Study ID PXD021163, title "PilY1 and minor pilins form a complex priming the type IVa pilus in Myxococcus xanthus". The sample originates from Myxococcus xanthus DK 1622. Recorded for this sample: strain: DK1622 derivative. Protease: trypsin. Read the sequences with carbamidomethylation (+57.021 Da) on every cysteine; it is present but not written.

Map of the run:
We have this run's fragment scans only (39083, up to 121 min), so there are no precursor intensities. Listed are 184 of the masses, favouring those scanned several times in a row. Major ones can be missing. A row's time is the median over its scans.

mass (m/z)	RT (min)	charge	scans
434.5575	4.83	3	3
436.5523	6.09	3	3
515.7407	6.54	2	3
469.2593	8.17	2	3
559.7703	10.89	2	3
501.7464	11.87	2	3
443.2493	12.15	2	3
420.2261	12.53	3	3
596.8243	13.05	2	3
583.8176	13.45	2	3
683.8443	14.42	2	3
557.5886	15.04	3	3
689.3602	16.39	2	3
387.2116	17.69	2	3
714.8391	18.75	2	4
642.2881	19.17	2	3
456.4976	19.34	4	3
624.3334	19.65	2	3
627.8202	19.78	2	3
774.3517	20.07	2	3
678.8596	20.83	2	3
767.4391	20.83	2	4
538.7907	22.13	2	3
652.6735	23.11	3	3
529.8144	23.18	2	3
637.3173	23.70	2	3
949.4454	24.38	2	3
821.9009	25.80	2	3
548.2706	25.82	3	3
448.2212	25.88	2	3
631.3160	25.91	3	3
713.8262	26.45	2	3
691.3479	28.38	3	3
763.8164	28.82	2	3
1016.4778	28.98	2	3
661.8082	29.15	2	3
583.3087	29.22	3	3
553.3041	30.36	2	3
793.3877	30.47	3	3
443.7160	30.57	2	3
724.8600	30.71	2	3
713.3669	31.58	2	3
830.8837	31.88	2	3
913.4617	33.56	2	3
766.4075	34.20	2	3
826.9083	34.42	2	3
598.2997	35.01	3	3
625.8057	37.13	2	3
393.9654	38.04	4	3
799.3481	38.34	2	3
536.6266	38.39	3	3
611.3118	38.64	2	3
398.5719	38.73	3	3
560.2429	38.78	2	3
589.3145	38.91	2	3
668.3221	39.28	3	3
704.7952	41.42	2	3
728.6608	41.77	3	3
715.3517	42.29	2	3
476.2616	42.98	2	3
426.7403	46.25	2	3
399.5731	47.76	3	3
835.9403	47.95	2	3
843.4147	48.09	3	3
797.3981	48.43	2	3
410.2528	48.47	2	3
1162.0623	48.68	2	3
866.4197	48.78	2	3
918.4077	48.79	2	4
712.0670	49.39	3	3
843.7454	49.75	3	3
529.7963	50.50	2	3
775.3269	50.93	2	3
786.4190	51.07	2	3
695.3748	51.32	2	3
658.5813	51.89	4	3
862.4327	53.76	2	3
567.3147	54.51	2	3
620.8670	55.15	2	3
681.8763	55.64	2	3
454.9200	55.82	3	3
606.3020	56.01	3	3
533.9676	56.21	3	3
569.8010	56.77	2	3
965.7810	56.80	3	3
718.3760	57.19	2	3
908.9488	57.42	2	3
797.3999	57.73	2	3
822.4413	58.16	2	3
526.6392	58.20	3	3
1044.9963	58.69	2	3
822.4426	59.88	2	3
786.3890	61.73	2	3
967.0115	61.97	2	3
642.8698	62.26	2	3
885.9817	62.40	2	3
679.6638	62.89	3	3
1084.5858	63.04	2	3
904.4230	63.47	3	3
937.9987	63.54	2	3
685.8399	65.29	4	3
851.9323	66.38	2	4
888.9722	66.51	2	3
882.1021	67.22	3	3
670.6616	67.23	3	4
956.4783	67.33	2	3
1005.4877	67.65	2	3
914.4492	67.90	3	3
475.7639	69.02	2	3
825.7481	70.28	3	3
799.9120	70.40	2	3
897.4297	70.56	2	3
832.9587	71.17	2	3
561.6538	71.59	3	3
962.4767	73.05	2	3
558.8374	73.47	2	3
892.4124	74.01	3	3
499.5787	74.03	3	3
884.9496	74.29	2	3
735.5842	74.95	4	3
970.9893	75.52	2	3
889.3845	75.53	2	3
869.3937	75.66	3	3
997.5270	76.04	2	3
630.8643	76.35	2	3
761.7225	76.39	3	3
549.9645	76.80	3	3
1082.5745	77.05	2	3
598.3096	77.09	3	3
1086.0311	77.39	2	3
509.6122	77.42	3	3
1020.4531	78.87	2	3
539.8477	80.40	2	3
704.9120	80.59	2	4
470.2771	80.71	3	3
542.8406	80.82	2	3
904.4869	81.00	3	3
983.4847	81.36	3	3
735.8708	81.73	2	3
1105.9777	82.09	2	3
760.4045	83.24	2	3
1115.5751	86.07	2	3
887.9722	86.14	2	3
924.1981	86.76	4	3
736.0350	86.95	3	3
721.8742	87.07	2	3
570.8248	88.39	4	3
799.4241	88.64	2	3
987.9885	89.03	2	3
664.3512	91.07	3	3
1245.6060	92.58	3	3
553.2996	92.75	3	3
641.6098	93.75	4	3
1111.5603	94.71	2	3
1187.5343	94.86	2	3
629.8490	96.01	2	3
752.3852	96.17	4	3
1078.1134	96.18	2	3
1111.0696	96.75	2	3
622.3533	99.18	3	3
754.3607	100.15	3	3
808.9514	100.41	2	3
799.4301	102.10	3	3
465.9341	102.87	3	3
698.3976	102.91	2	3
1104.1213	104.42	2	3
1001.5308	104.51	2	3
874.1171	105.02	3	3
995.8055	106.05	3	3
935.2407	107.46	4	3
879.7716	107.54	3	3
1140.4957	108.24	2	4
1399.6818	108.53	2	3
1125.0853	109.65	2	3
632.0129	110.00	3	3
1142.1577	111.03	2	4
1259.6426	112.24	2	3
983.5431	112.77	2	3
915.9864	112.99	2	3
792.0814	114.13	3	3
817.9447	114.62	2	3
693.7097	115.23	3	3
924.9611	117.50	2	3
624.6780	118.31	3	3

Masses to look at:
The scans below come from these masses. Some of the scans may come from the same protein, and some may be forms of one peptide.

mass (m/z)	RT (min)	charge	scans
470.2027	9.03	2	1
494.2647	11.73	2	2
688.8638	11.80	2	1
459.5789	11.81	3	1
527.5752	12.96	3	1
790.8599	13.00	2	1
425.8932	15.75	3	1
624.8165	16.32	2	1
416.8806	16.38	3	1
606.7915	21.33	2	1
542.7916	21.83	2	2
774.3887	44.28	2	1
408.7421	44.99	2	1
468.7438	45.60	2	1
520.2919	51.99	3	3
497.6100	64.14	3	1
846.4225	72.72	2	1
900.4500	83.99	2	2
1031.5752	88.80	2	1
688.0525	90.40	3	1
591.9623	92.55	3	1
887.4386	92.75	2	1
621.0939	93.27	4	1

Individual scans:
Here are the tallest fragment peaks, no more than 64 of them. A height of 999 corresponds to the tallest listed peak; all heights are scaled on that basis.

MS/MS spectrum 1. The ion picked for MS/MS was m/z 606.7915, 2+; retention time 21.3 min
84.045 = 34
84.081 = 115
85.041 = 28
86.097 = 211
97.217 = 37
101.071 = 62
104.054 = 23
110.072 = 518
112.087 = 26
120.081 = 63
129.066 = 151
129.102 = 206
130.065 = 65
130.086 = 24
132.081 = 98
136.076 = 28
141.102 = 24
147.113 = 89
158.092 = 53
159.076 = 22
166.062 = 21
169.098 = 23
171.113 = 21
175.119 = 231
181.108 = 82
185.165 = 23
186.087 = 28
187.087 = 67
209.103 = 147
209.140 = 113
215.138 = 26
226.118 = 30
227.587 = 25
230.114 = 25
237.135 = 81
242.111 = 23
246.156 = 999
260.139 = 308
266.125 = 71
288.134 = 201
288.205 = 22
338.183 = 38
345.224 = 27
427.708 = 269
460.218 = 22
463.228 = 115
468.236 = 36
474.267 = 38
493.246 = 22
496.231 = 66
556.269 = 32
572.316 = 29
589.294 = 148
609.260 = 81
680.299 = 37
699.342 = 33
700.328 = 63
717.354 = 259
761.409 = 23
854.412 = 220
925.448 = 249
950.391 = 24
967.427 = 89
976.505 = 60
Fragment matches: [(84.045, "Q-NH3 immonium"), (86.097, "L/I immonium"), (101.071, "Q immonium"), (110.072, "H immonium"), (112.087, "R-NH3 immonium"), (158.092, "y1-NH3"), (175.119, "y1"), (181.108, "internal-AH-CO"), (209.103, "internal-AH"), (246.156, "y2"), (260.139, "a2"), (266.125, "internal-HQ"), (288.134, "b2"), (427.708, "y7 2+"), (463.228, "y8 2+"), (468.236, "a4"), (474.267, "y4"), (496.231, "b4"), (556.269, "y9 2+"), (589.294, "y5"), (699.342, "y6-H2O"), (700.328, "y6-NH3"), (717.354, "y6"), (854.412, "y7"), (925.448, "y8"), (950.391, "b8-NH3"), (967.427, "b8")]
Suggested sequence: TWAHQDLDAR, 0.99

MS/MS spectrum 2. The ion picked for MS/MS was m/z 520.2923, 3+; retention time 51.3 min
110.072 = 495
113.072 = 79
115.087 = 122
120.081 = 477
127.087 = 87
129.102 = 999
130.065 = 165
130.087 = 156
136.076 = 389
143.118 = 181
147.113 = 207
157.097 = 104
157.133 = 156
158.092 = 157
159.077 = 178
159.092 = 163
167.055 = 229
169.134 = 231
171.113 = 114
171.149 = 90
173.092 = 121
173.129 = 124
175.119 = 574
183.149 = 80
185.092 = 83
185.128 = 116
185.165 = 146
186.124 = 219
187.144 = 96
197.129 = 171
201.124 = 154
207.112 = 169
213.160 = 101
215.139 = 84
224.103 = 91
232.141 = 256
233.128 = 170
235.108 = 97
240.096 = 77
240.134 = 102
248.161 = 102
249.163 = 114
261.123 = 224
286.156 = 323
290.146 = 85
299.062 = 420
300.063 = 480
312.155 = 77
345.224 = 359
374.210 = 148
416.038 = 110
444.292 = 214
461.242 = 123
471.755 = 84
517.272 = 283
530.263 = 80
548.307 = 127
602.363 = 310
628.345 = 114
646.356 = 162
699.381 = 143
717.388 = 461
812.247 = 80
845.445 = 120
Fragment matches: [(136.076, "Y immonium"), (158.092, "y1-NH3"), (175.119, "y1"), (186.124, "b2"), (232.141, "y2"), (312.155, "internal-PVD"), (345.224, "y3"), (374.210, "internal-PYL"), (444.292, "y4"), (461.242, "internal-PYLS"), (548.307, "y11-H2O 2+"), (602.363, "y6"), (628.345, "b6-H2O"), (646.356, "b6"), (699.381, "y7-H2O"), (717.388, "y7")]
Suggested sequence: GKPYLSPVDGTVLGR, 0.99

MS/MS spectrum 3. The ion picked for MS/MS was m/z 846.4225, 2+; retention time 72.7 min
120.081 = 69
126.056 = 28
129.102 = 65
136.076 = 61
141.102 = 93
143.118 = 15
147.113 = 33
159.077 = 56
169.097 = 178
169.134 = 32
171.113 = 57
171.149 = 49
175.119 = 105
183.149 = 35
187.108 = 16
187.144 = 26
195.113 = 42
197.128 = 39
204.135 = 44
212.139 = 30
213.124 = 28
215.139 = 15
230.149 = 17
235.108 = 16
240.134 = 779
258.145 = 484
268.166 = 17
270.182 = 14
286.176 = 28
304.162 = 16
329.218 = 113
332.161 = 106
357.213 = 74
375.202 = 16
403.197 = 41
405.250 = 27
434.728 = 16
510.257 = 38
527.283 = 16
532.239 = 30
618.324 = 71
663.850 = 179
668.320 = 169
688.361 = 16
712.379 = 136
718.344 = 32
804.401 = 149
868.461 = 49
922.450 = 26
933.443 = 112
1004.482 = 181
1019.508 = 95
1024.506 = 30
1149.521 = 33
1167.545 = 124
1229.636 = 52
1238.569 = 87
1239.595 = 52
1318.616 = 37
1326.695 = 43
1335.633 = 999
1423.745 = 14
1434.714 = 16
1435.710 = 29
Fragment matches: [(136.076, "Y immonium"), (141.102, "internal-PA-CO"), (159.077, "b2"), (169.097, "internal-PA"), (169.134, "internal-VP-CO"), (175.119, "y1"), (187.108, "internal-SV"), (197.128, "internal-VP"), (230.149, "a3"), (235.108, "internal-AY"), (240.134, "b3-H2O"), (258.145, "b3"), (268.166, "internal-VPA"), (286.176, "internal-SVV"), (304.162, "y2"), (329.218, "a4"), (332.161, "internal-PAY"), (357.213, "b4"), (403.197, "internal-PAYA"), (532.239, "internal-PAYAE"), (618.324, "y5"), (668.320, "y11 2+"), (688.361, "b7"), (804.401, "y6"), (933.443, "y7"), (1004.482, "y8"), (1167.545, "y9"), (1238.569, "y10"), (1318.616, "y11-NH3"), (1335.633, "y11"), (1434.714, "y12")]
Suggested sequence: ASVVPAYAEWSNLER, 0.99

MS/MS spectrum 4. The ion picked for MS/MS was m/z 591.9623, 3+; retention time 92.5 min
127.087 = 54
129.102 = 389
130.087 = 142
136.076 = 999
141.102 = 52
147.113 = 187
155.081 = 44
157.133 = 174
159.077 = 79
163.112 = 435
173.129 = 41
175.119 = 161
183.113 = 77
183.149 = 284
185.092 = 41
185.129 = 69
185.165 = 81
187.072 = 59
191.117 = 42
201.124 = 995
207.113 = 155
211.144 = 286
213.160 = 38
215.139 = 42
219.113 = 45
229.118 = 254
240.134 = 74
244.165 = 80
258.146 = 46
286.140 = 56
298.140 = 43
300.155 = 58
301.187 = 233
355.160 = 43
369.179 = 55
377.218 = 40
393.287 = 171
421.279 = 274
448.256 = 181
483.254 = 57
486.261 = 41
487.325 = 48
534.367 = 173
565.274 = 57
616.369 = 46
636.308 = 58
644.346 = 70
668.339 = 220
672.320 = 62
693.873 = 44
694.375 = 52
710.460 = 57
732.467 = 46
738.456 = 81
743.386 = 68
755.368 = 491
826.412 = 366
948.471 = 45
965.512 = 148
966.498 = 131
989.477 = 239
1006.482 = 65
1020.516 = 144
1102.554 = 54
Fragment matches: [(127.087, "internal-GP-CO"), (129.102, "y1-H2O"), (130.087, "y1-NH3"), (136.076, "Y immonium"), (147.113, "y1"), (155.081, "internal-GP"), (157.133, "internal-AL-CO"), (159.077, "internal-SA"), (185.129, "internal-AL"), (187.072, "internal-DA"), (201.124, "a2"), (229.118, "b2"), (240.134, "internal-SAV-H2O"), (244.165, "y2"), (258.146, "internal-SAV"), (286.140, "internal-AVD"), (298.140, "b3-H2O"), (300.155, "internal-DAL"), (301.187, "y3"), (369.179, "b4-H2O"), (448.256, "y4"), (486.261, "b5"), (636.308, "y12-NH3 2+"), (668.339, "y6"), (672.320, "b7"), (755.368, "y7"), (826.412, "y8"), (948.471, "b9"), (989.477, "y9"), (1102.554, "y10")]
Suggested sequence: DLSAVDALYASGYFGPK, 0.99

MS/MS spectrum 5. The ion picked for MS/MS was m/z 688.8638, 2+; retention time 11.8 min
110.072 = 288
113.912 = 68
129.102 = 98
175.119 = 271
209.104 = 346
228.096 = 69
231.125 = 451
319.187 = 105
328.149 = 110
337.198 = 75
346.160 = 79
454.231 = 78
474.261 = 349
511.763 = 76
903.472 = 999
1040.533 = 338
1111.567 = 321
Fragment matches: [(110.072, "H immonium"), (175.119, "y1"), (209.104, "internal-HA"), (319.187, "b3-H2O"), (337.198, "b3"), (346.160, "internal-HAH"), (474.261, "b4"), (511.763, "y9-H2O 2+"), (903.472, "y8"), (1040.533, "y9"), (1111.567, "y10")]
Suggested sequence: KHAHPMNVSSLR, 0.90

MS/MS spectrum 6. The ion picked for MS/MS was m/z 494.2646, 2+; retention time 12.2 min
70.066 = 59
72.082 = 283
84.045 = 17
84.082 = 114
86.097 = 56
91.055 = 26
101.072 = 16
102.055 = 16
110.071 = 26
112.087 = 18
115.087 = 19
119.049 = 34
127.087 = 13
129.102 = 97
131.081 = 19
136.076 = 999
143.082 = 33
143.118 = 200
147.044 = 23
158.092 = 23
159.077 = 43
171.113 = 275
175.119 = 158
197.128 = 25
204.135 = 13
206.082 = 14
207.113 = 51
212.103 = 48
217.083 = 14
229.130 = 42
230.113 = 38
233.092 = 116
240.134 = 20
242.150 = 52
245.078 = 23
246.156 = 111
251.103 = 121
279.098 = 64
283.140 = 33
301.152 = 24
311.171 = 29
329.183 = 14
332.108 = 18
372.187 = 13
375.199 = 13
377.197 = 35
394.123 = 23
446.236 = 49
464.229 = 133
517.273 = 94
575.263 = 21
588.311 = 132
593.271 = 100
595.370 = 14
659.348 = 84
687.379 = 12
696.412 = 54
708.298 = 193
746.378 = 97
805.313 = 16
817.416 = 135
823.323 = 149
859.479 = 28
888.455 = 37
Fragment matches: [(72.082, "V immonium"), (84.045, "E-H2O immonium"), (102.055, "E immonium"), (112.087, "R-NH3 immonium"), (143.118, "a2"), (158.092, "y1-NH3"), (171.113, "b2"), (175.119, "y1"), (212.103, "internal-AAS-H2O"), (229.130, "y2-NH3"), (230.113, "internal-AAS"), (242.150, "b3"), (246.156, "y2"), (301.152, "internal-AASA"), (311.171, "b4-H2O"), (329.183, "b4"), (375.199, "y3"), (446.236, "y4"), (517.273, "y5"), (588.311, "y6"), (659.348, "y7"), (746.378, "y8"), (817.416, "y9"), (888.455, "y10")]
Suggested sequence: VAASAAAAEAR, 0.99
Apparently also in the isolation window: YDDESMAR/2 at m/z 493.70, with b2 279.098, y3 377.197, b3 394.123, y4 464.229, y5 593.271, y6 708.298, y7 823.323

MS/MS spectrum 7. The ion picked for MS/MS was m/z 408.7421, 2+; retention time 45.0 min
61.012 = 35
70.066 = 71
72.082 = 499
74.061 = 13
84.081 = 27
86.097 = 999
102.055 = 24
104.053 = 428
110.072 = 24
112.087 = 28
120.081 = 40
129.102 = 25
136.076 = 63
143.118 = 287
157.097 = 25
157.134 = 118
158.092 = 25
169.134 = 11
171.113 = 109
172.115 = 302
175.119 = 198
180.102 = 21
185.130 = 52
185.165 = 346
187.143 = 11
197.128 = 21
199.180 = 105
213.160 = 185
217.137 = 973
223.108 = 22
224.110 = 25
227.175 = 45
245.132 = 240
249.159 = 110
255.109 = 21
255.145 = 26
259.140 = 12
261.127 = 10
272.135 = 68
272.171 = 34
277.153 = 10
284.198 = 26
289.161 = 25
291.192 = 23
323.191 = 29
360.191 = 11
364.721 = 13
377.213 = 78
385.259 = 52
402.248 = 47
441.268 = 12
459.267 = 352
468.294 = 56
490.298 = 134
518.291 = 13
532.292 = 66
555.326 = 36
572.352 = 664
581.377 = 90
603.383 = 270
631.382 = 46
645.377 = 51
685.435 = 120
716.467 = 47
Fragment matches: [(86.097, "L/I immonium"), (104.053, "M immonium"), (112.087, "R-NH3 immonium"), (143.118, "internal-LG-CO"), (158.092, "y1-NH3"), (171.113, "internal-LG"), (175.119, "y1"), (199.180, "internal-LL-CO"), (217.137, "a2"), (227.175, "internal-LL"), (245.132, "b2"), (272.135, "y2-NH3"), (284.198, "internal-LLG"), (289.161, "y2"), (402.248, "y3"), (459.267, "y4"), (555.326, "y5-NH3"), (572.352, "y5"), (685.435, "y6")]
Suggested sequence: MLLGINR, 0.99
Apparently also in the isolation window: VLLLTTR/2 at m/z 408.27, with b2 213.160, y3 377.213, y4 490.298, y5 603.383, y6 716.467

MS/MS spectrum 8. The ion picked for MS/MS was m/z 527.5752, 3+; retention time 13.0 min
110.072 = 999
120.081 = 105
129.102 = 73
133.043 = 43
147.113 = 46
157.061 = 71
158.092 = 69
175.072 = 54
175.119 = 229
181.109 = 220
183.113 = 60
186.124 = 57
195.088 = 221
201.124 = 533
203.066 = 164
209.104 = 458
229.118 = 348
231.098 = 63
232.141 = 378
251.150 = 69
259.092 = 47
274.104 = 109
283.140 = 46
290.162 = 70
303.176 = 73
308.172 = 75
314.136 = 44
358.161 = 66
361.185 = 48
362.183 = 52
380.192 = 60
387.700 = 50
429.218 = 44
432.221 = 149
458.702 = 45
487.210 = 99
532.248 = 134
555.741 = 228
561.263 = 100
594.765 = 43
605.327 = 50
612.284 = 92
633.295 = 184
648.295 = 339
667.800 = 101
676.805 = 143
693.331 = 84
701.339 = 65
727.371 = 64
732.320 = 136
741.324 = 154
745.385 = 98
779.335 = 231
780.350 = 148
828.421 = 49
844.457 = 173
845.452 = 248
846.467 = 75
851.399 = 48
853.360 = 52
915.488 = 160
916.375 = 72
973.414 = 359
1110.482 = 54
Fragment matches: [(110.072, "H immonium"), (158.092, "y1-NH3"), (175.119, "y1"), (195.088, "internal-HG"), (201.124, "a2"), (229.118, "b2"), (231.098, "internal-EE-CO"), (232.141, "y2"), (251.150, "internal-LH"), (259.092, "internal-EE"), (358.161, "b3"), (361.185, "y3"), (362.183, "internal-ELH-H2O"), (380.192, "internal-ELH"), (432.221, "y4"), (458.702, "y8 2+"), (487.210, "y9 2+"), (555.741, "y10 2+"), (561.263, "y5"), (612.284, "y11 2+"), (648.295, "y6"), (667.800, "y12-H2O 2+"), (676.805, "y12 2+"), (732.320, "y13-H2O 2+"), (741.324, "y13 2+"), (779.335, "y7"), (973.414, "y9"), (1110.482, "y10")]
Suggested sequence: VEELHGHMSEAEGR, 0.99
Apparently also in the isolation window: HAVELEQAR/2 at m/z 526.78, with b2 209.104, b3 308.172, y6 745.385, y7 844.457, y8 915.488

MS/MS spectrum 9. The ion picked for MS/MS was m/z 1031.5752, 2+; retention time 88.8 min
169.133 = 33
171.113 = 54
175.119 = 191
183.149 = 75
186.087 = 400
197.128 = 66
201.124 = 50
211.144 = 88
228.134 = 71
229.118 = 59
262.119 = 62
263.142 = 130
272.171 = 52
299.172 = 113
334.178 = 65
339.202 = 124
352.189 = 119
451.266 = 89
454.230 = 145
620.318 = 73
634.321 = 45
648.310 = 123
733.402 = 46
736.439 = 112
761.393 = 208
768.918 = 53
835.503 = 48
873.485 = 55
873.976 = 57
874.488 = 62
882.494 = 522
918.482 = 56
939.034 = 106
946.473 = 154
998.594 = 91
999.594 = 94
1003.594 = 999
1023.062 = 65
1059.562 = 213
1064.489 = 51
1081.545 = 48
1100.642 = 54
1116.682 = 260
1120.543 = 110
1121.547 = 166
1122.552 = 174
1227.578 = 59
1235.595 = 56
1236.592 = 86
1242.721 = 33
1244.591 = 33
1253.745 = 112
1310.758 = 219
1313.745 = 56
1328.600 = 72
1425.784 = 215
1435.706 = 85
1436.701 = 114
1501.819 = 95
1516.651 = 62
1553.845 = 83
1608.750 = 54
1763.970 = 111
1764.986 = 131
Fragment matches: [(171.113, "internal-AV"), (175.119, "y1"), (183.149, "internal-LP-CO"), (186.087, "b2"), (201.124, "internal-VT"), (211.144, "internal-LP"), (299.172, "b3"), (339.202, "internal-QLP"), (451.266, "y3"), (454.230, "internal-PLQD"), (648.310, "internal-PLQDGH"), (736.439, "y6"), (768.918, "y14-NH3 2+"), (835.503, "y7"), (873.485, "y16-H2O 2+"), (873.976, "y16-NH3 2+"), (882.494, "y16 2+"), (918.482, "a9"), (939.034, "y17 2+"), (946.473, "b9"), (1003.594, "y9"), (1023.062, "prec-NH3 2+"), (1059.562, "b10"), (1116.682, "y10"), (1253.745, "y11"), (1310.758, "y12"), (1425.784, "y13"), (1553.845, "y14"), (1763.970, "y16"), (1764.986, "y16 isotope")]
Suggested sequence: GQLPLQDGHLPAVTAILYR, 0.99

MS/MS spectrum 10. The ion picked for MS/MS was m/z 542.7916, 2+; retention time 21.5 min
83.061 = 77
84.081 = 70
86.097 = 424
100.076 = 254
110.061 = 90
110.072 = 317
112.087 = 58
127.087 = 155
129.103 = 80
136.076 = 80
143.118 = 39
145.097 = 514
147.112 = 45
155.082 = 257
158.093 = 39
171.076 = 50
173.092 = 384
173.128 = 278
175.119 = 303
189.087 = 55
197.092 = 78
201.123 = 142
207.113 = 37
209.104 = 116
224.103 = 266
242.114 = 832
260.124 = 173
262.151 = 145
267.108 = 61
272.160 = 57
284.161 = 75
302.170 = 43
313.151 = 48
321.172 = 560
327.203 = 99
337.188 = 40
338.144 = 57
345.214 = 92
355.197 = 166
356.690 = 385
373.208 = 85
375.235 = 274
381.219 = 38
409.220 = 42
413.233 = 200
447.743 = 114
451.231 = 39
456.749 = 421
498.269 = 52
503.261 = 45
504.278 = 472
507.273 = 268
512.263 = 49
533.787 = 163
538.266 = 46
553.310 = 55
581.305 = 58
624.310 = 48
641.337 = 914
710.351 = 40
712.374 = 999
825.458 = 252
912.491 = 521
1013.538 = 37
Fragment matches: [(86.097, "L/I immonium"), (110.072, "H immonium"), (112.087, "R-NH3 immonium"), (145.097, "a2"), (155.082, "b2-H2O"), (158.093, "y1-NH3"), (171.076, "internal-TS-H2O"), (173.092, "b2"), (173.128, "internal-SL-CO"), (175.119, "y1"), (189.087, "internal-TS"), (201.123, "internal-SL"), (209.104, "internal-AH"), (242.114, "b3-H2O"), (260.124, "b3"), (262.151, "y2"), (267.108, "internal-HE"), (272.160, "internal-SLA"), (284.161, "internal-TSL-H2O"), (302.170, "internal-TSL"), (321.172, "y5 2+"), (338.144, "internal-AHE"), (345.214, "a4"), (355.197, "b4-H2O"), (356.690, "y6 2+"), (373.208, "b4"), (375.235, "y3"), (409.220, "internal-SLAH"), (413.233, "y7 2+"), (447.743, "y8-H2O 2+"), (451.231, "internal-LAHE"), (456.749, "y8 2+"), (498.269, "y9-H2O 2+"), (504.278, "y4"), (507.273, "y9 2+"), (533.787, "prec-H2O 2+"), (553.310, "a6"), (581.305, "b6"), (624.310, "y5-NH3"), (641.337, "y5"), (710.351, "b7"), (712.374, "y6"), (825.458, "y7"), (912.491, "y8"), (1013.538, "y9")]
Suggested sequence: ATSLAHELSR, 0.99

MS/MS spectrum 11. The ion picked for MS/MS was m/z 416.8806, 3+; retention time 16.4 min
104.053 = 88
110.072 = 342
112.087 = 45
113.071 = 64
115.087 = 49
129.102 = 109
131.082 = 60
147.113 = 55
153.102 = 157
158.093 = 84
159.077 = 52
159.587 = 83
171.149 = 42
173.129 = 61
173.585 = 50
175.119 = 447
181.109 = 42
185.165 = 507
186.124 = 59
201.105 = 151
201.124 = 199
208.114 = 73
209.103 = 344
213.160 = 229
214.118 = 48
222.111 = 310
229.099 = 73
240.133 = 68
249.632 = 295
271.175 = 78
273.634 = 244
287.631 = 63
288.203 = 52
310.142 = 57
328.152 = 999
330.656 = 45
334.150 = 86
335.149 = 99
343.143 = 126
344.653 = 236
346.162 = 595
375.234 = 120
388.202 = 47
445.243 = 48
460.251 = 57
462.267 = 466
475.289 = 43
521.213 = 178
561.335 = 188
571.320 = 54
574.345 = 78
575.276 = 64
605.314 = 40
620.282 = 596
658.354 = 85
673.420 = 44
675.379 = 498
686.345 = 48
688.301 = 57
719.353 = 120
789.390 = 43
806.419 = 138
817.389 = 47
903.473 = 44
Relative to scan 5, the neutral mass is about 128.09 Da lighter. The peaks in common include scan 5's y1 and y8. Moved by the same mass: scan 5's b3 to 209.103 (b2 here), b4 to 346.162 (b3 here).
Fragment matches: [(104.053, "M immonium"), (110.072, "H immonium"), (112.087, "R-NH3 immonium"), (158.093, "y1-NH3"), (173.129, "internal-SL-CO"), (173.585, "b3 2+"), (175.119, "y1"), (181.109, "a2"), (186.124, "internal-NV-CO"), (201.105, "internal-PM-CO"), (201.124, "internal-SL"), (209.103, "b2"), (214.118, "internal-NV"), (222.111, "b4 2+"), (229.099, "internal-PM"), (271.175, "y2-NH3"), (287.631, "b5 2+"), (288.203, "y2"), (328.152, "b3-H2O"), (343.143, "internal-PMN"), (344.653, "b6 2+"), (346.162, "b3"), (375.234, "y3"), (445.243, "y4-NH3"), (462.267, "y4"), (561.335, "y5"), (658.354, "y6-NH3"), (675.379, "y6"), (688.301, "b6"), (789.390, "y7-NH3"), (806.419, "y7"), (903.473, "y8")]
Suggested sequence: HAHPMNVSSLR, 0.99

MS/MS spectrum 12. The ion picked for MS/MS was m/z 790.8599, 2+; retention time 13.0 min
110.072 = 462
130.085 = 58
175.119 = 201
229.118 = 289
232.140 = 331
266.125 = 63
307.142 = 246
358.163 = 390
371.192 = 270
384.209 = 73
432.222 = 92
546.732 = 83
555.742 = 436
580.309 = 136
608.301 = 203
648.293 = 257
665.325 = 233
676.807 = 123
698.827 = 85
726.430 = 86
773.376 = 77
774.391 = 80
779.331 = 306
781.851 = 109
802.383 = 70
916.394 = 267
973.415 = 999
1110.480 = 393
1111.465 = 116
Same neutral mass as scan 8, at another charge and at about the same time. Recurring here: scan 8's y2, y4, y6, y7, y9, y10, y10 2+ and y12 2+.
Fragment matches: [(110.072, "H immonium"), (175.119, "y1"), (229.118, "b2"), (232.140, "y2"), (358.163, "b3"), (432.222, "y4"), (546.732, "y10-H2O 2+"), (555.742, "y10 2+"), (580.309, "a5"), (608.301, "b5"), (648.293, "y6"), (665.325, "b6"), (676.807, "y12 2+"), (774.391, "a7"), (779.331, "y7"), (781.851, "prec-H2O 2+"), (802.383, "b7"), (916.394, "y8"), (973.415, "y9"), (1110.480, "y10")]
Suggested sequence: VEELHGHMSEAEGR, 0.99

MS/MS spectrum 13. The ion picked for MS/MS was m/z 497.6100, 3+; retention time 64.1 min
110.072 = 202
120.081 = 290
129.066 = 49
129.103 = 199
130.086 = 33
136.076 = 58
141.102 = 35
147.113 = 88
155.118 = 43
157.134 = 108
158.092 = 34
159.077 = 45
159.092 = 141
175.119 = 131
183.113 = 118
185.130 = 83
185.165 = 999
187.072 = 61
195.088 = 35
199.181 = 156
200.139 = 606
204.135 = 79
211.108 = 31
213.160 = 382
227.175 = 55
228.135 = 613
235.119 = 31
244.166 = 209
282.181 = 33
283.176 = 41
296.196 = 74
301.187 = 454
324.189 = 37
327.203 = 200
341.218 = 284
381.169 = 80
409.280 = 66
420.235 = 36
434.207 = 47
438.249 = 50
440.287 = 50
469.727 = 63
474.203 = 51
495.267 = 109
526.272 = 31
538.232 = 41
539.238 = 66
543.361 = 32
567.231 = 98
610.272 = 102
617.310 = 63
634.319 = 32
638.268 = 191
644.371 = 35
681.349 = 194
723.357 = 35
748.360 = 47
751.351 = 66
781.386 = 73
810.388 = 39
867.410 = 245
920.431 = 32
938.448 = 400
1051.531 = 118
Fragment matches: [(110.072, "H immonium"), (129.066, "internal-AG"), (129.103, "y1-H2O"), (130.086, "y1-NH3"), (147.113, "y1"), (157.134, "internal-IA-CO"), (159.077, "internal-GE-CO"), (159.092, "W immonium"), (185.130, "internal-IA"), (185.165, "a2"), (187.072, "internal-GE"), (195.088, "internal-GH"), (199.181, "internal-LI-CO"), (200.139, "internal-LN-CO"), (204.135, "y2"), (213.160, "b2"), (227.175, "internal-LI"), (228.135, "internal-LN"), (235.119, "internal-HP"), (283.176, "y3-H2O"), (301.187, "y3"), (327.203, "b3"), (341.218, "internal-LNL"), (381.169, "internal-WGH"), (420.235, "y4-H2O"), (434.207, "y8 2+"), (438.249, "y4"), (440.287, "b4"), (469.727, "y9 2+"), (495.267, "y5"), (526.272, "y10 2+"), (681.349, "y6"), (810.388, "y7"), (867.410, "y8"), (920.431, "y9-H2O"), (938.448, "y9"), (1051.531, "y10")]
Suggested sequence: VLNLIAGEWGHPGK, 0.99

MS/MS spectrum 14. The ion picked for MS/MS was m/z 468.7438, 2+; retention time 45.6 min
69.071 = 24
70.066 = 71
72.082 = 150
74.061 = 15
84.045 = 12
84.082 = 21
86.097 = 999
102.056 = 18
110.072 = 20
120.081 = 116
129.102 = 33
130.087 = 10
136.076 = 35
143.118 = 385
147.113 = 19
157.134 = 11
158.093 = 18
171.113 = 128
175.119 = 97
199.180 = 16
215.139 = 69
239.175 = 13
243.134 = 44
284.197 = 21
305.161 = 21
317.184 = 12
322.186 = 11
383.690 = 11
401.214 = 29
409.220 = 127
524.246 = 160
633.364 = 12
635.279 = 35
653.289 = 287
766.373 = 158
Fragment matches: [(84.045, "E-H2O immonium"), (86.097, "L/I immonium"), (102.056, "E immonium"), (120.081, "F immonium"), (143.118, "a2"), (158.093, "y1-NH3"), (171.113, "b2"), (175.119, "y1"), (215.139, "internal-IE-CO"), (243.134, "internal-IE"), (284.197, "b3"), (305.161, "y2-NH3"), (322.186, "y2"), (383.690, "y6 2+"), (409.220, "y3"), (524.246, "y4"), (635.279, "y5-H2O"), (653.289, "y5"), (766.373, "y6")]
Suggested sequence: GLIEDSFR, 0.99

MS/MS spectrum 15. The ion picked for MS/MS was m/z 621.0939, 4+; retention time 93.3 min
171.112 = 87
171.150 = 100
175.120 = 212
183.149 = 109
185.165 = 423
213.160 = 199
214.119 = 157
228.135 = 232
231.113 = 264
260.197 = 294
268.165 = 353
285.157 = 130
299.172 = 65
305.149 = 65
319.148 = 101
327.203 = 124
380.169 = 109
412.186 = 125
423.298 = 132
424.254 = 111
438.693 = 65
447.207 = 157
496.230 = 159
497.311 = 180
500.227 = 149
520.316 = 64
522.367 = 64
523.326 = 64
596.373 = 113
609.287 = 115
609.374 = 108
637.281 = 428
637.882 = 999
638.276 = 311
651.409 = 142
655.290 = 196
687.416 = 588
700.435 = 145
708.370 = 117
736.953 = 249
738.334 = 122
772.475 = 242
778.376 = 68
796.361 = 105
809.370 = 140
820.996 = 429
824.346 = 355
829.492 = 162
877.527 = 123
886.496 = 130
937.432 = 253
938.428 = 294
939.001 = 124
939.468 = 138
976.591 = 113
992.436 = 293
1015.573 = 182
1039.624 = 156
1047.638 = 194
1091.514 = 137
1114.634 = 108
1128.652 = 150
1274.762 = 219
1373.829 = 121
Fragment matches: [(171.112, "internal-AV"), (185.165, "internal-VL-CO"), (213.160, "internal-VL"), (214.119, "internal-VGG"), (228.135, "internal-GGL"), (260.197, "y2"), (268.165, "internal-PAV"), (299.172, "internal-GGLA"), (319.148, "b5-H2O 2+"), (327.203, "internal-AVVG"), (380.169, "internal-NQH"), (412.186, "b6-H2O 2+"), (424.254, "internal-PAVVG"), (496.230, "b8-H2O 2+"), (500.227, "b4-H2O"), (609.374, "y11 2+"), (637.281, "b5-H2O"), (637.882, "y12 2+"), (638.276, "b5-NH3"), (655.290, "b5"), (687.416, "y13 2+"), (736.953, "y14 2+"), (772.475, "y15 2+"), (820.996, "y16 2+"), (824.346, "b6-NH3"), (877.527, "y7"), (938.428, "b7"), (976.591, "y8"), (992.436, "b8-NH3"), (1047.638, "y9"), (1091.514, "b9-NH3"), (1274.762, "y12"), (1373.829, "y13")]
Suggested sequence: QFNQHWPAVVGGLAVLRNAYLK, 0.99

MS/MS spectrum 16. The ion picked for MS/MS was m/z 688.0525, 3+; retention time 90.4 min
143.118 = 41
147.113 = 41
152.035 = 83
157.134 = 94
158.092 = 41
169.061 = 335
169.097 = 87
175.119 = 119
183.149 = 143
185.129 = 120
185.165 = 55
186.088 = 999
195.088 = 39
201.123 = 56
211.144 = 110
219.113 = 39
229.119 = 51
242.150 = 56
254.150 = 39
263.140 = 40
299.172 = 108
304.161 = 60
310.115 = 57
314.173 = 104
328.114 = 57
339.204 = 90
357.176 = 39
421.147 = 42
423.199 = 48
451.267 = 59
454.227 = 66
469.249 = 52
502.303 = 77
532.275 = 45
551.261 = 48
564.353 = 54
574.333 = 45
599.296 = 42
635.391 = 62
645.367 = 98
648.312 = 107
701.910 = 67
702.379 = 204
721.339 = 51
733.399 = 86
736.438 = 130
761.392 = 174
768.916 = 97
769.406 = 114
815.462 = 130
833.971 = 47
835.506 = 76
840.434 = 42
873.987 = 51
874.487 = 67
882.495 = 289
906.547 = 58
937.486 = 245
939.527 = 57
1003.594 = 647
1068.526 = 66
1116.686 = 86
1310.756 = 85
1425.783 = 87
Same neutral mass as scan 9, at another charge, but 2 min later. Recurring here: scan 9's y3, y6, y7, y9, y10, y12, y13 and y16 2+.
Fragment matches: [(158.092, "a2"), (169.061, "b2-NH3"), (169.097, "internal-PA"), (175.119, "y1"), (183.149, "internal-LP-CO"), (186.088, "b2"), (195.088, "internal-GH"), (201.123, "internal-VT"), (211.144, "internal-LP"), (242.150, "internal-QL"), (299.172, "b3"), (310.115, "internal-DGH"), (339.204, "internal-QLP"), (357.176, "internal-LQD"), (423.199, "internal-DGHL"), (451.267, "y3"), (454.227, "internal-PLQD"), (502.303, "y9 2+"), (564.353, "y4"), (635.391, "y5"), (648.312, "internal-PLQDGH"), (736.438, "y6"), (768.916, "y14-NH3 2+"), (833.971, "y15 2+"), (835.506, "y7"), (873.987, "y16-NH3 2+"), (874.487, "y16-NH3 2+ isotope"), (882.495, "y16 2+"), (906.547, "y8"), (1003.594, "y9"), (1116.686, "y10"), (1310.756, "y12"), (1425.783, "y13")]
Suggested sequence: GQLPLQDGHLPAVTAILYR, 0.99
Apparently also in the isolation window: IAELVLDIQMPAGLSAEHR/3 at m/z 688.37, with b2 185.129, b3 314.173, y8 840.434, y9 937.486, y10 1068.526

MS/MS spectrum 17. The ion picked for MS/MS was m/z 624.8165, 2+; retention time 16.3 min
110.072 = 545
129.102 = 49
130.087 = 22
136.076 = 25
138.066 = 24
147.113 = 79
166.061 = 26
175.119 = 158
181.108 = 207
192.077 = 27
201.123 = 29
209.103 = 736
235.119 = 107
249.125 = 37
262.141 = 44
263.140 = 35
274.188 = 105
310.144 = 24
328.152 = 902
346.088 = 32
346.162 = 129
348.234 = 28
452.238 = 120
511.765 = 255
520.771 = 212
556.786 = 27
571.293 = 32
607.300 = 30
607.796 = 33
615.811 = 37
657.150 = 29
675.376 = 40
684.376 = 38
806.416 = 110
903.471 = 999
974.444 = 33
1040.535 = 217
Same neutral mass as scan 11, at another charge and at about the same time. The peaks in common include that scan's b2, b3, y1, y6, y7 and y8.
Fragment matches: [(110.072, "H immonium"), (175.119, "y1"), (181.108, "a2"), (201.123, "internal-SL"), (209.103, "b2"), (235.119, "internal-HP"), (328.152, "b3-H2O"), (346.162, "b3"), (452.238, "y8 2+"), (511.765, "y9-H2O 2+"), (520.771, "y9 2+"), (615.811, "prec-H2O 2+"), (675.376, "y6"), (806.416, "y7"), (903.471, "y8"), (1040.535, "y9")]
Suggested sequence: HAHPMNVSSLR, 0.99

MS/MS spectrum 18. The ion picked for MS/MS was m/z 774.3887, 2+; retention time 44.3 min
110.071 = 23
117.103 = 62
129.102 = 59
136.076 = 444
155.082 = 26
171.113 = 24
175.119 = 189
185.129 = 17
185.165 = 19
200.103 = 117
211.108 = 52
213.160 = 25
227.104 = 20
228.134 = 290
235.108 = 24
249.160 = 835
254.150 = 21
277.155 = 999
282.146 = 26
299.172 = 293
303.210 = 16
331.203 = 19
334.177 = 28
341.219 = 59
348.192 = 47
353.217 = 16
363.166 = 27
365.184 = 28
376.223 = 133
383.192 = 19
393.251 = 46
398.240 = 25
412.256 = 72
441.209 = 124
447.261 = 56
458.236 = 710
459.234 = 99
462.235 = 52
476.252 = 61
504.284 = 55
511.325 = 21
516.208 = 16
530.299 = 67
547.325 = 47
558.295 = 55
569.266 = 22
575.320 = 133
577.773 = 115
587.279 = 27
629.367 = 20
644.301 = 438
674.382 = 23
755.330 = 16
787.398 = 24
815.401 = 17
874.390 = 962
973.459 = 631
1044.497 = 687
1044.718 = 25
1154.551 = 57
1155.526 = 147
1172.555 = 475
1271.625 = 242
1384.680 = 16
Fragment matches: [(136.076, "Y immonium"), (155.082, "internal-PG"), (171.113, "internal-AV"), (175.119, "y1"), (185.165, "internal-LV-CO"), (200.103, "internal-QA"), (213.160, "internal-LV"), (227.104, "internal-EP"), (228.134, "internal-VQ"), (249.160, "a2"), (277.155, "b2"), (299.172, "internal-VQA"), (341.219, "internal-LVQ"), (376.223, "b3"), (398.240, "internal-VQAV"), (412.256, "internal-LVQA"), (441.209, "y4-NH3"), (458.236, "y4"), (504.284, "b4"), (547.325, "a5"), (558.295, "b5-NH3"), (569.266, "y5-H2O"), (575.320, "b5"), (577.773, "y11-H2O 2+"), (587.279, "y5"), (644.301, "y6"), (674.382, "b6"), (755.330, "y7-H2O"), (874.390, "y8"), (973.459, "y9"), (1044.497, "y10"), (1154.551, "y11-H2O"), (1155.526, "y11-NH3"), (1172.555, "y11"), (1271.625, "y12")]
Suggested sequence: YLVQAVTEGEPGER, 0.99

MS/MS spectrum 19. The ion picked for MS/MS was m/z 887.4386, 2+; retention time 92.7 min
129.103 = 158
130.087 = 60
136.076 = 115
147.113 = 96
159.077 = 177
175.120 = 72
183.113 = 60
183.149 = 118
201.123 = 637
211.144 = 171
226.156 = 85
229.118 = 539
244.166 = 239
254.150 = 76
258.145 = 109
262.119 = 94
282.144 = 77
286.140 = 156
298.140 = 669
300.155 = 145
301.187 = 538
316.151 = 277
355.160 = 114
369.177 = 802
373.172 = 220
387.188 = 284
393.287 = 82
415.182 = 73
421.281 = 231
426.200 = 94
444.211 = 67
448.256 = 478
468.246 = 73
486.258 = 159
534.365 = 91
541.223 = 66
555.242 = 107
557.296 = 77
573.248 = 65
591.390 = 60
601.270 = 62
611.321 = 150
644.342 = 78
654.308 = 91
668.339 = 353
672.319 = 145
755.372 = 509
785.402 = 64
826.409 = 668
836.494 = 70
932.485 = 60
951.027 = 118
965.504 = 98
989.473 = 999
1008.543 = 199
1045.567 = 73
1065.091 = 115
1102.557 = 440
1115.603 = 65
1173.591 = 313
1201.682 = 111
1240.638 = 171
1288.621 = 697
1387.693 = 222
Same neutral mass as scan 4, in a different charge state and at about the same time. Recurring here: that scan's y2, y3, y4, y6, y7, y8, y9 and y10.
Fragment matches: [(129.103, "y1-H2O"), (130.087, "y1-NH3"), (136.076, "Y immonium"), (147.113, "y1"), (159.077, "internal-SA"), (201.123, "a2"), (226.156, "y2-H2O"), (229.118, "b2"), (244.166, "y2"), (258.145, "internal-SAV"), (286.140, "internal-AVD"), (298.140, "b3-H2O"), (300.155, "internal-DAL"), (301.187, "y3"), (316.151, "b3"), (369.177, "b4-H2O"), (373.172, "internal-SAVD"), (387.188, "b4"), (448.256, "y4"), (468.246, "b5-H2O"), (486.258, "b5"), (611.321, "y5"), (654.308, "b7-H2O"), (668.339, "y6"), (672.319, "b7"), (755.372, "y7"), (785.402, "b8"), (826.409, "y8"), (989.473, "y9"), (1102.557, "y10"), (1173.591, "y11"), (1288.621, "y12"), (1387.693, "y13")]
Suggested sequence: DLSAVDALYASGYFGPK, 0.99

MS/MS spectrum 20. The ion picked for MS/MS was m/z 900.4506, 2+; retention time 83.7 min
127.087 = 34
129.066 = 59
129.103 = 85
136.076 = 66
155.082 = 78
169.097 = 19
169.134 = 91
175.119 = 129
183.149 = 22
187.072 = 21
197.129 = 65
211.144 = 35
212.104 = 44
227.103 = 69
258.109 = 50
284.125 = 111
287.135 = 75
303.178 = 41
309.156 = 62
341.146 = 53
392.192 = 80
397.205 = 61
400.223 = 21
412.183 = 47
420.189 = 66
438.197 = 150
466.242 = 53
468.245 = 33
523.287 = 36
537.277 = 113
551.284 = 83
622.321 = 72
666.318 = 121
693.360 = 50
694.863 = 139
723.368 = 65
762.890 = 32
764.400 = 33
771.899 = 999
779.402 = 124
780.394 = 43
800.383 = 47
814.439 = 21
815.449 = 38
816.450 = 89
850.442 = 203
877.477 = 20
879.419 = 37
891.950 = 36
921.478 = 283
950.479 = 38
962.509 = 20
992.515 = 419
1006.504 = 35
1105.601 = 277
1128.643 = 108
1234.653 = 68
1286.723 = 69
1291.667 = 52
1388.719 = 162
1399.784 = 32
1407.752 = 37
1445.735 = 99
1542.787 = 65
Fragment matches: [(127.087, "internal-PG-CO"), (129.066, "b2"), (136.076, "Y immonium"), (155.082, "internal-PG"), (175.119, "y1"), (187.072, "internal-GE"), (212.104, "internal-GPG"), (227.103, "internal-EP"), (258.109, "b3"), (284.125, "internal-GEP"), (303.178, "y2"), (309.156, "internal-PGPG"), (341.146, "internal-GEPG"), (397.205, "internal-PGEL"), (412.183, "b5"), (438.197, "internal-PGPGE"), (466.242, "y3"), (468.245, "internal-PGELA"), (537.277, "y4"), (551.284, "internal-PGPGEL"), (666.318, "y5"), (694.863, "y13 2+"), (723.368, "y14 2+"), (762.890, "y15-H2O 2+"), (771.899, "y15 2+"), (779.402, "y6"), (850.442, "y7"), (879.419, "b10"), (921.478, "y8"), (992.515, "y9"), (1105.601, "y10"), (1234.653, "y11"), (1291.667, "y12"), (1388.719, "y13"), (1445.735, "y14"), (1542.787, "y15")]
Suggested sequence: AGEPGPGELAAALEAYQR, 0.99

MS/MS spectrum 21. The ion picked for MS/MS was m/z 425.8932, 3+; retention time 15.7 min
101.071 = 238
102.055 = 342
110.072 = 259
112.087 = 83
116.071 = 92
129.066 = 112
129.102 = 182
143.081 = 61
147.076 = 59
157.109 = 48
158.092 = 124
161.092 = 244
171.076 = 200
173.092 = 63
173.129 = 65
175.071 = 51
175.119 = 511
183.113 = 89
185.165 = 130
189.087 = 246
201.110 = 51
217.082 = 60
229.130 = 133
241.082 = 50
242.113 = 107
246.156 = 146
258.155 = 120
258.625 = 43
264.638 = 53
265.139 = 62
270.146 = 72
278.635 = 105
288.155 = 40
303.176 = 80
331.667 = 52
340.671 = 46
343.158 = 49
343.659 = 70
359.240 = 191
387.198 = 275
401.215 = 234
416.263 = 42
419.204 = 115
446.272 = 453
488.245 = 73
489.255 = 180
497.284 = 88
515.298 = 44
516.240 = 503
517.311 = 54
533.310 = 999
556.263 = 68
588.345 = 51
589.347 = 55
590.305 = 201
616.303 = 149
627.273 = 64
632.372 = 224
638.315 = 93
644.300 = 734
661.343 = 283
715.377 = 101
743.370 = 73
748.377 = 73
Fragment matches: [(101.071, "Q immonium"), (102.055, "E immonium"), (112.087, "R-NH3 immonium"), (147.076, "internal-SS-CO"), (157.109, "y1-H2O"), (158.092, "y1-NH3"), (175.071, "internal-SS"), (175.119, "y1"), (229.130, "y2-NH3"), (246.156, "y2"), (258.155, "b2"), (258.625, "b4 2+"), (270.146, "internal-SSL-H2O"), (288.155, "internal-SSL"), (359.240, "y3"), (387.198, "b3"), (446.272, "y4"), (488.245, "a4"), (515.298, "y5-H2O"), (516.240, "b4"), (616.303, "a5"), (627.273, "b5-NH3"), (632.372, "y6"), (644.300, "b5"), (715.377, "a6"), (743.370, "b6")]
Suggested sequence: RTEEQVSSLAR, 0.99
Apparently also in the isolation window: RFDHEATLAGR/3 at m/z 424.89, with y3 303.176, y4 416.263, b3 419.204, y5 517.311, b4 556.263, y6 588.345

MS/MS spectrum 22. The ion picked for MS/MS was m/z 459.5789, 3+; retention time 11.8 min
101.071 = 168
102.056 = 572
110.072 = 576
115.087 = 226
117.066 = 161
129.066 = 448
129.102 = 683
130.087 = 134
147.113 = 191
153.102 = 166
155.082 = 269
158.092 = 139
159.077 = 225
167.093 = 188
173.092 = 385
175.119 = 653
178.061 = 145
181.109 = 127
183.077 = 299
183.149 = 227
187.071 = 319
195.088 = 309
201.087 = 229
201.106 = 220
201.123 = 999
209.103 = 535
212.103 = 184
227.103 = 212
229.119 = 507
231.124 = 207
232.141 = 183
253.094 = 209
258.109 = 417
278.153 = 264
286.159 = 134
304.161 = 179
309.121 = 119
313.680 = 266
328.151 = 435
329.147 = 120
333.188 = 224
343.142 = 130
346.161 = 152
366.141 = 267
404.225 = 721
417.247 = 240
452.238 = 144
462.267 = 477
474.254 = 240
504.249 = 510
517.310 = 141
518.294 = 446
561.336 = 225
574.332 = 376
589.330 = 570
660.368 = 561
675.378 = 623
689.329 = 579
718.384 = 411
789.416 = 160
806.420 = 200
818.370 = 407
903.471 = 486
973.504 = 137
The same neutral mass as scan 5, at another charge and at about the same time. The peaks in common include that scan's b4, y1 and y8.
Fragment matches: [(110.072, "H immonium"), (158.092, "y1-NH3"), (175.119, "y1"), (229.119, "b4-NH3 2+"), (286.159, "b5 2+"), (343.142, "internal-PMN"), (346.161, "internal-HAH"), (452.238, "y8 2+"), (462.267, "y4"), (474.254, "b4"), (561.336, "y5"), (675.378, "y6"), (806.420, "y7"), (903.471, "y8")]
Suggested sequence: KHAHPMNVSSLR, 0.99
Apparently also in the isolation window: EAGSGLATGR/2 at m/z 459.74, with b2 201.087, y2 232.141, b3 258.109, y3 333.188, y4 404.225, y5 517.310, y6 574.332, y8 718.384, y9 789.416

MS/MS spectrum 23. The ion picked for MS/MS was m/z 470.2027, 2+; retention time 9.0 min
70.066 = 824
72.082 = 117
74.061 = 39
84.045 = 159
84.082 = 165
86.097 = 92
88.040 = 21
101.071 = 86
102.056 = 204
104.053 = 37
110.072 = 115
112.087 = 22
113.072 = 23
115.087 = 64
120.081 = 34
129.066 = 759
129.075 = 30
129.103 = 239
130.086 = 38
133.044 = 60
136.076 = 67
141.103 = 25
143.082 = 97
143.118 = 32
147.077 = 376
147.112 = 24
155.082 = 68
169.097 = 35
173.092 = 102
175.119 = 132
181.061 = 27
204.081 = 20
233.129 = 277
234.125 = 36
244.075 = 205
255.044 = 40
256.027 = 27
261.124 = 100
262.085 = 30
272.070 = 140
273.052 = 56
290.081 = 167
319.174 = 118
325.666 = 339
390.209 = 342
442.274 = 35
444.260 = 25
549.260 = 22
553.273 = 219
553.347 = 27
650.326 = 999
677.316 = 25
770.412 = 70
Fragment matches: [(70.066, "P immonium"), (84.045, "E-H2O immonium"), (101.071, "internal-AG-CO"), (102.056, "a1"), (112.087, "R-NH3 immonium"), (129.066, "internal-AG"), (133.044, "C(cam) immonium"), (136.076, "Y immonium"), (175.119, "y1"), (233.129, "internal-PY-CO"), (261.124, "internal-PY"), (262.085, "a2"), (272.070, "b2-H2O"), (290.081, "b2"), (319.174, "y3"), (325.666, "y6 2+"), (390.209, "y4"), (553.273, "y5"), (650.326, "y6")]
Suggested sequence: ECPYAGSR, 0.99

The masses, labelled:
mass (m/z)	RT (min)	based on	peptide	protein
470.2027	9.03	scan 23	ECPYAGSR	Uncharacterized protein (Q1D439)
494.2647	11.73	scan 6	VAASAAAAEAR	Aldehyde dehydrogenase family protein (Q1D8H1)
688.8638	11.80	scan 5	KHAHPMNVSSLR	Uncharacterized protein (Q1D439)
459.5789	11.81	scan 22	KHAHPMNVSSLR	Uncharacterized protein (Q1D439)
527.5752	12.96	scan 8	VEELHGHMSEAEGR	Aldehyde dehydrogenase family protein (Q1D8H1)
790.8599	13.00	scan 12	VEELHGHMSEAEGR	Aldehyde dehydrogenase family protein (Q1D8H1)
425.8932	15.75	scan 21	RTEEQVSSLAR	Uncharacterized protein (Q1D439)
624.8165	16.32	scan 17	HAHPMNVSSLR	Uncharacterized protein (Q1D439)
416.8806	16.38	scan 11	HAHPMNVSSLR	Uncharacterized protein (Q1D439)
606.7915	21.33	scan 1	TWAHQDLDAR	Aldehyde dehydrogenase family protein (Q1D8H1)
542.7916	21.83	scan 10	ATSLAHELSR	Uncharacterized protein (Q1D439)
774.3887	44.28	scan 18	YLVQAVTEGEPGER	Aldehyde dehydrogenase family protein (Q1D8H1)
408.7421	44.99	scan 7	MLLGINR	Uncharacterized protein (Q1D439)
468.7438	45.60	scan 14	GLIEDSFR	Uncharacterized protein (Q1D439)
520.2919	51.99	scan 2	GKPYLSPVDGTVLGR	Aldehyde dehydrogenase family protein (Q1D8H1)
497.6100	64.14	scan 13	VLNLIAGEWGHPGK	Aldehyde dehydrogenase family protein (Q1D8H1)
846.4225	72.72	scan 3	ASVVPAYAEWSNLER	Aldehyde dehydrogenase family protein (Q1D8H1)
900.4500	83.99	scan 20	AGEPGPGELAAALEAYQR	Uncharacterized protein (Q1D439)
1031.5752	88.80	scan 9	GQLPLQDGHLPAVTAILYR	Uncharacterized protein (Q1D439)
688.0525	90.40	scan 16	GQLPLQDGHLPAVTAILYR	Uncharacterized protein (Q1D439)
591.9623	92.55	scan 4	DLSAVDALYASGYFGPK	Uncharacterized protein (Q1D439)
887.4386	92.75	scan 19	DLSAVDALYASGYFGPK	Uncharacterized protein (Q1D439)
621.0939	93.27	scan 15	QFNQHWPAVVGGLAVLRNAYLK	Uncharacterized protein (Q1D439)

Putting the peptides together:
- Scans 1, 2, 3, 6, 8, 12, 13 and 18: 7 peptides of Aldehyde dehydrogenase family protein (MXAN_2841, Q1D8H1). These scans cover residues 2-16, 32-60, 71-91, 347-360 and 486-499 of its 514 residues.
- Scans 4, 5, 7, 9, 10, 11, 14, 15, 16, 17, 19, 20, 21, 22 and 23: 11 peptides of Uncharacterized protein (MXAN_4413, Q1D439). These scans cover residues 6-22, 68-75, 77-110, 143-168, 216-223, 268-277 and 284-312 of its 466 residues.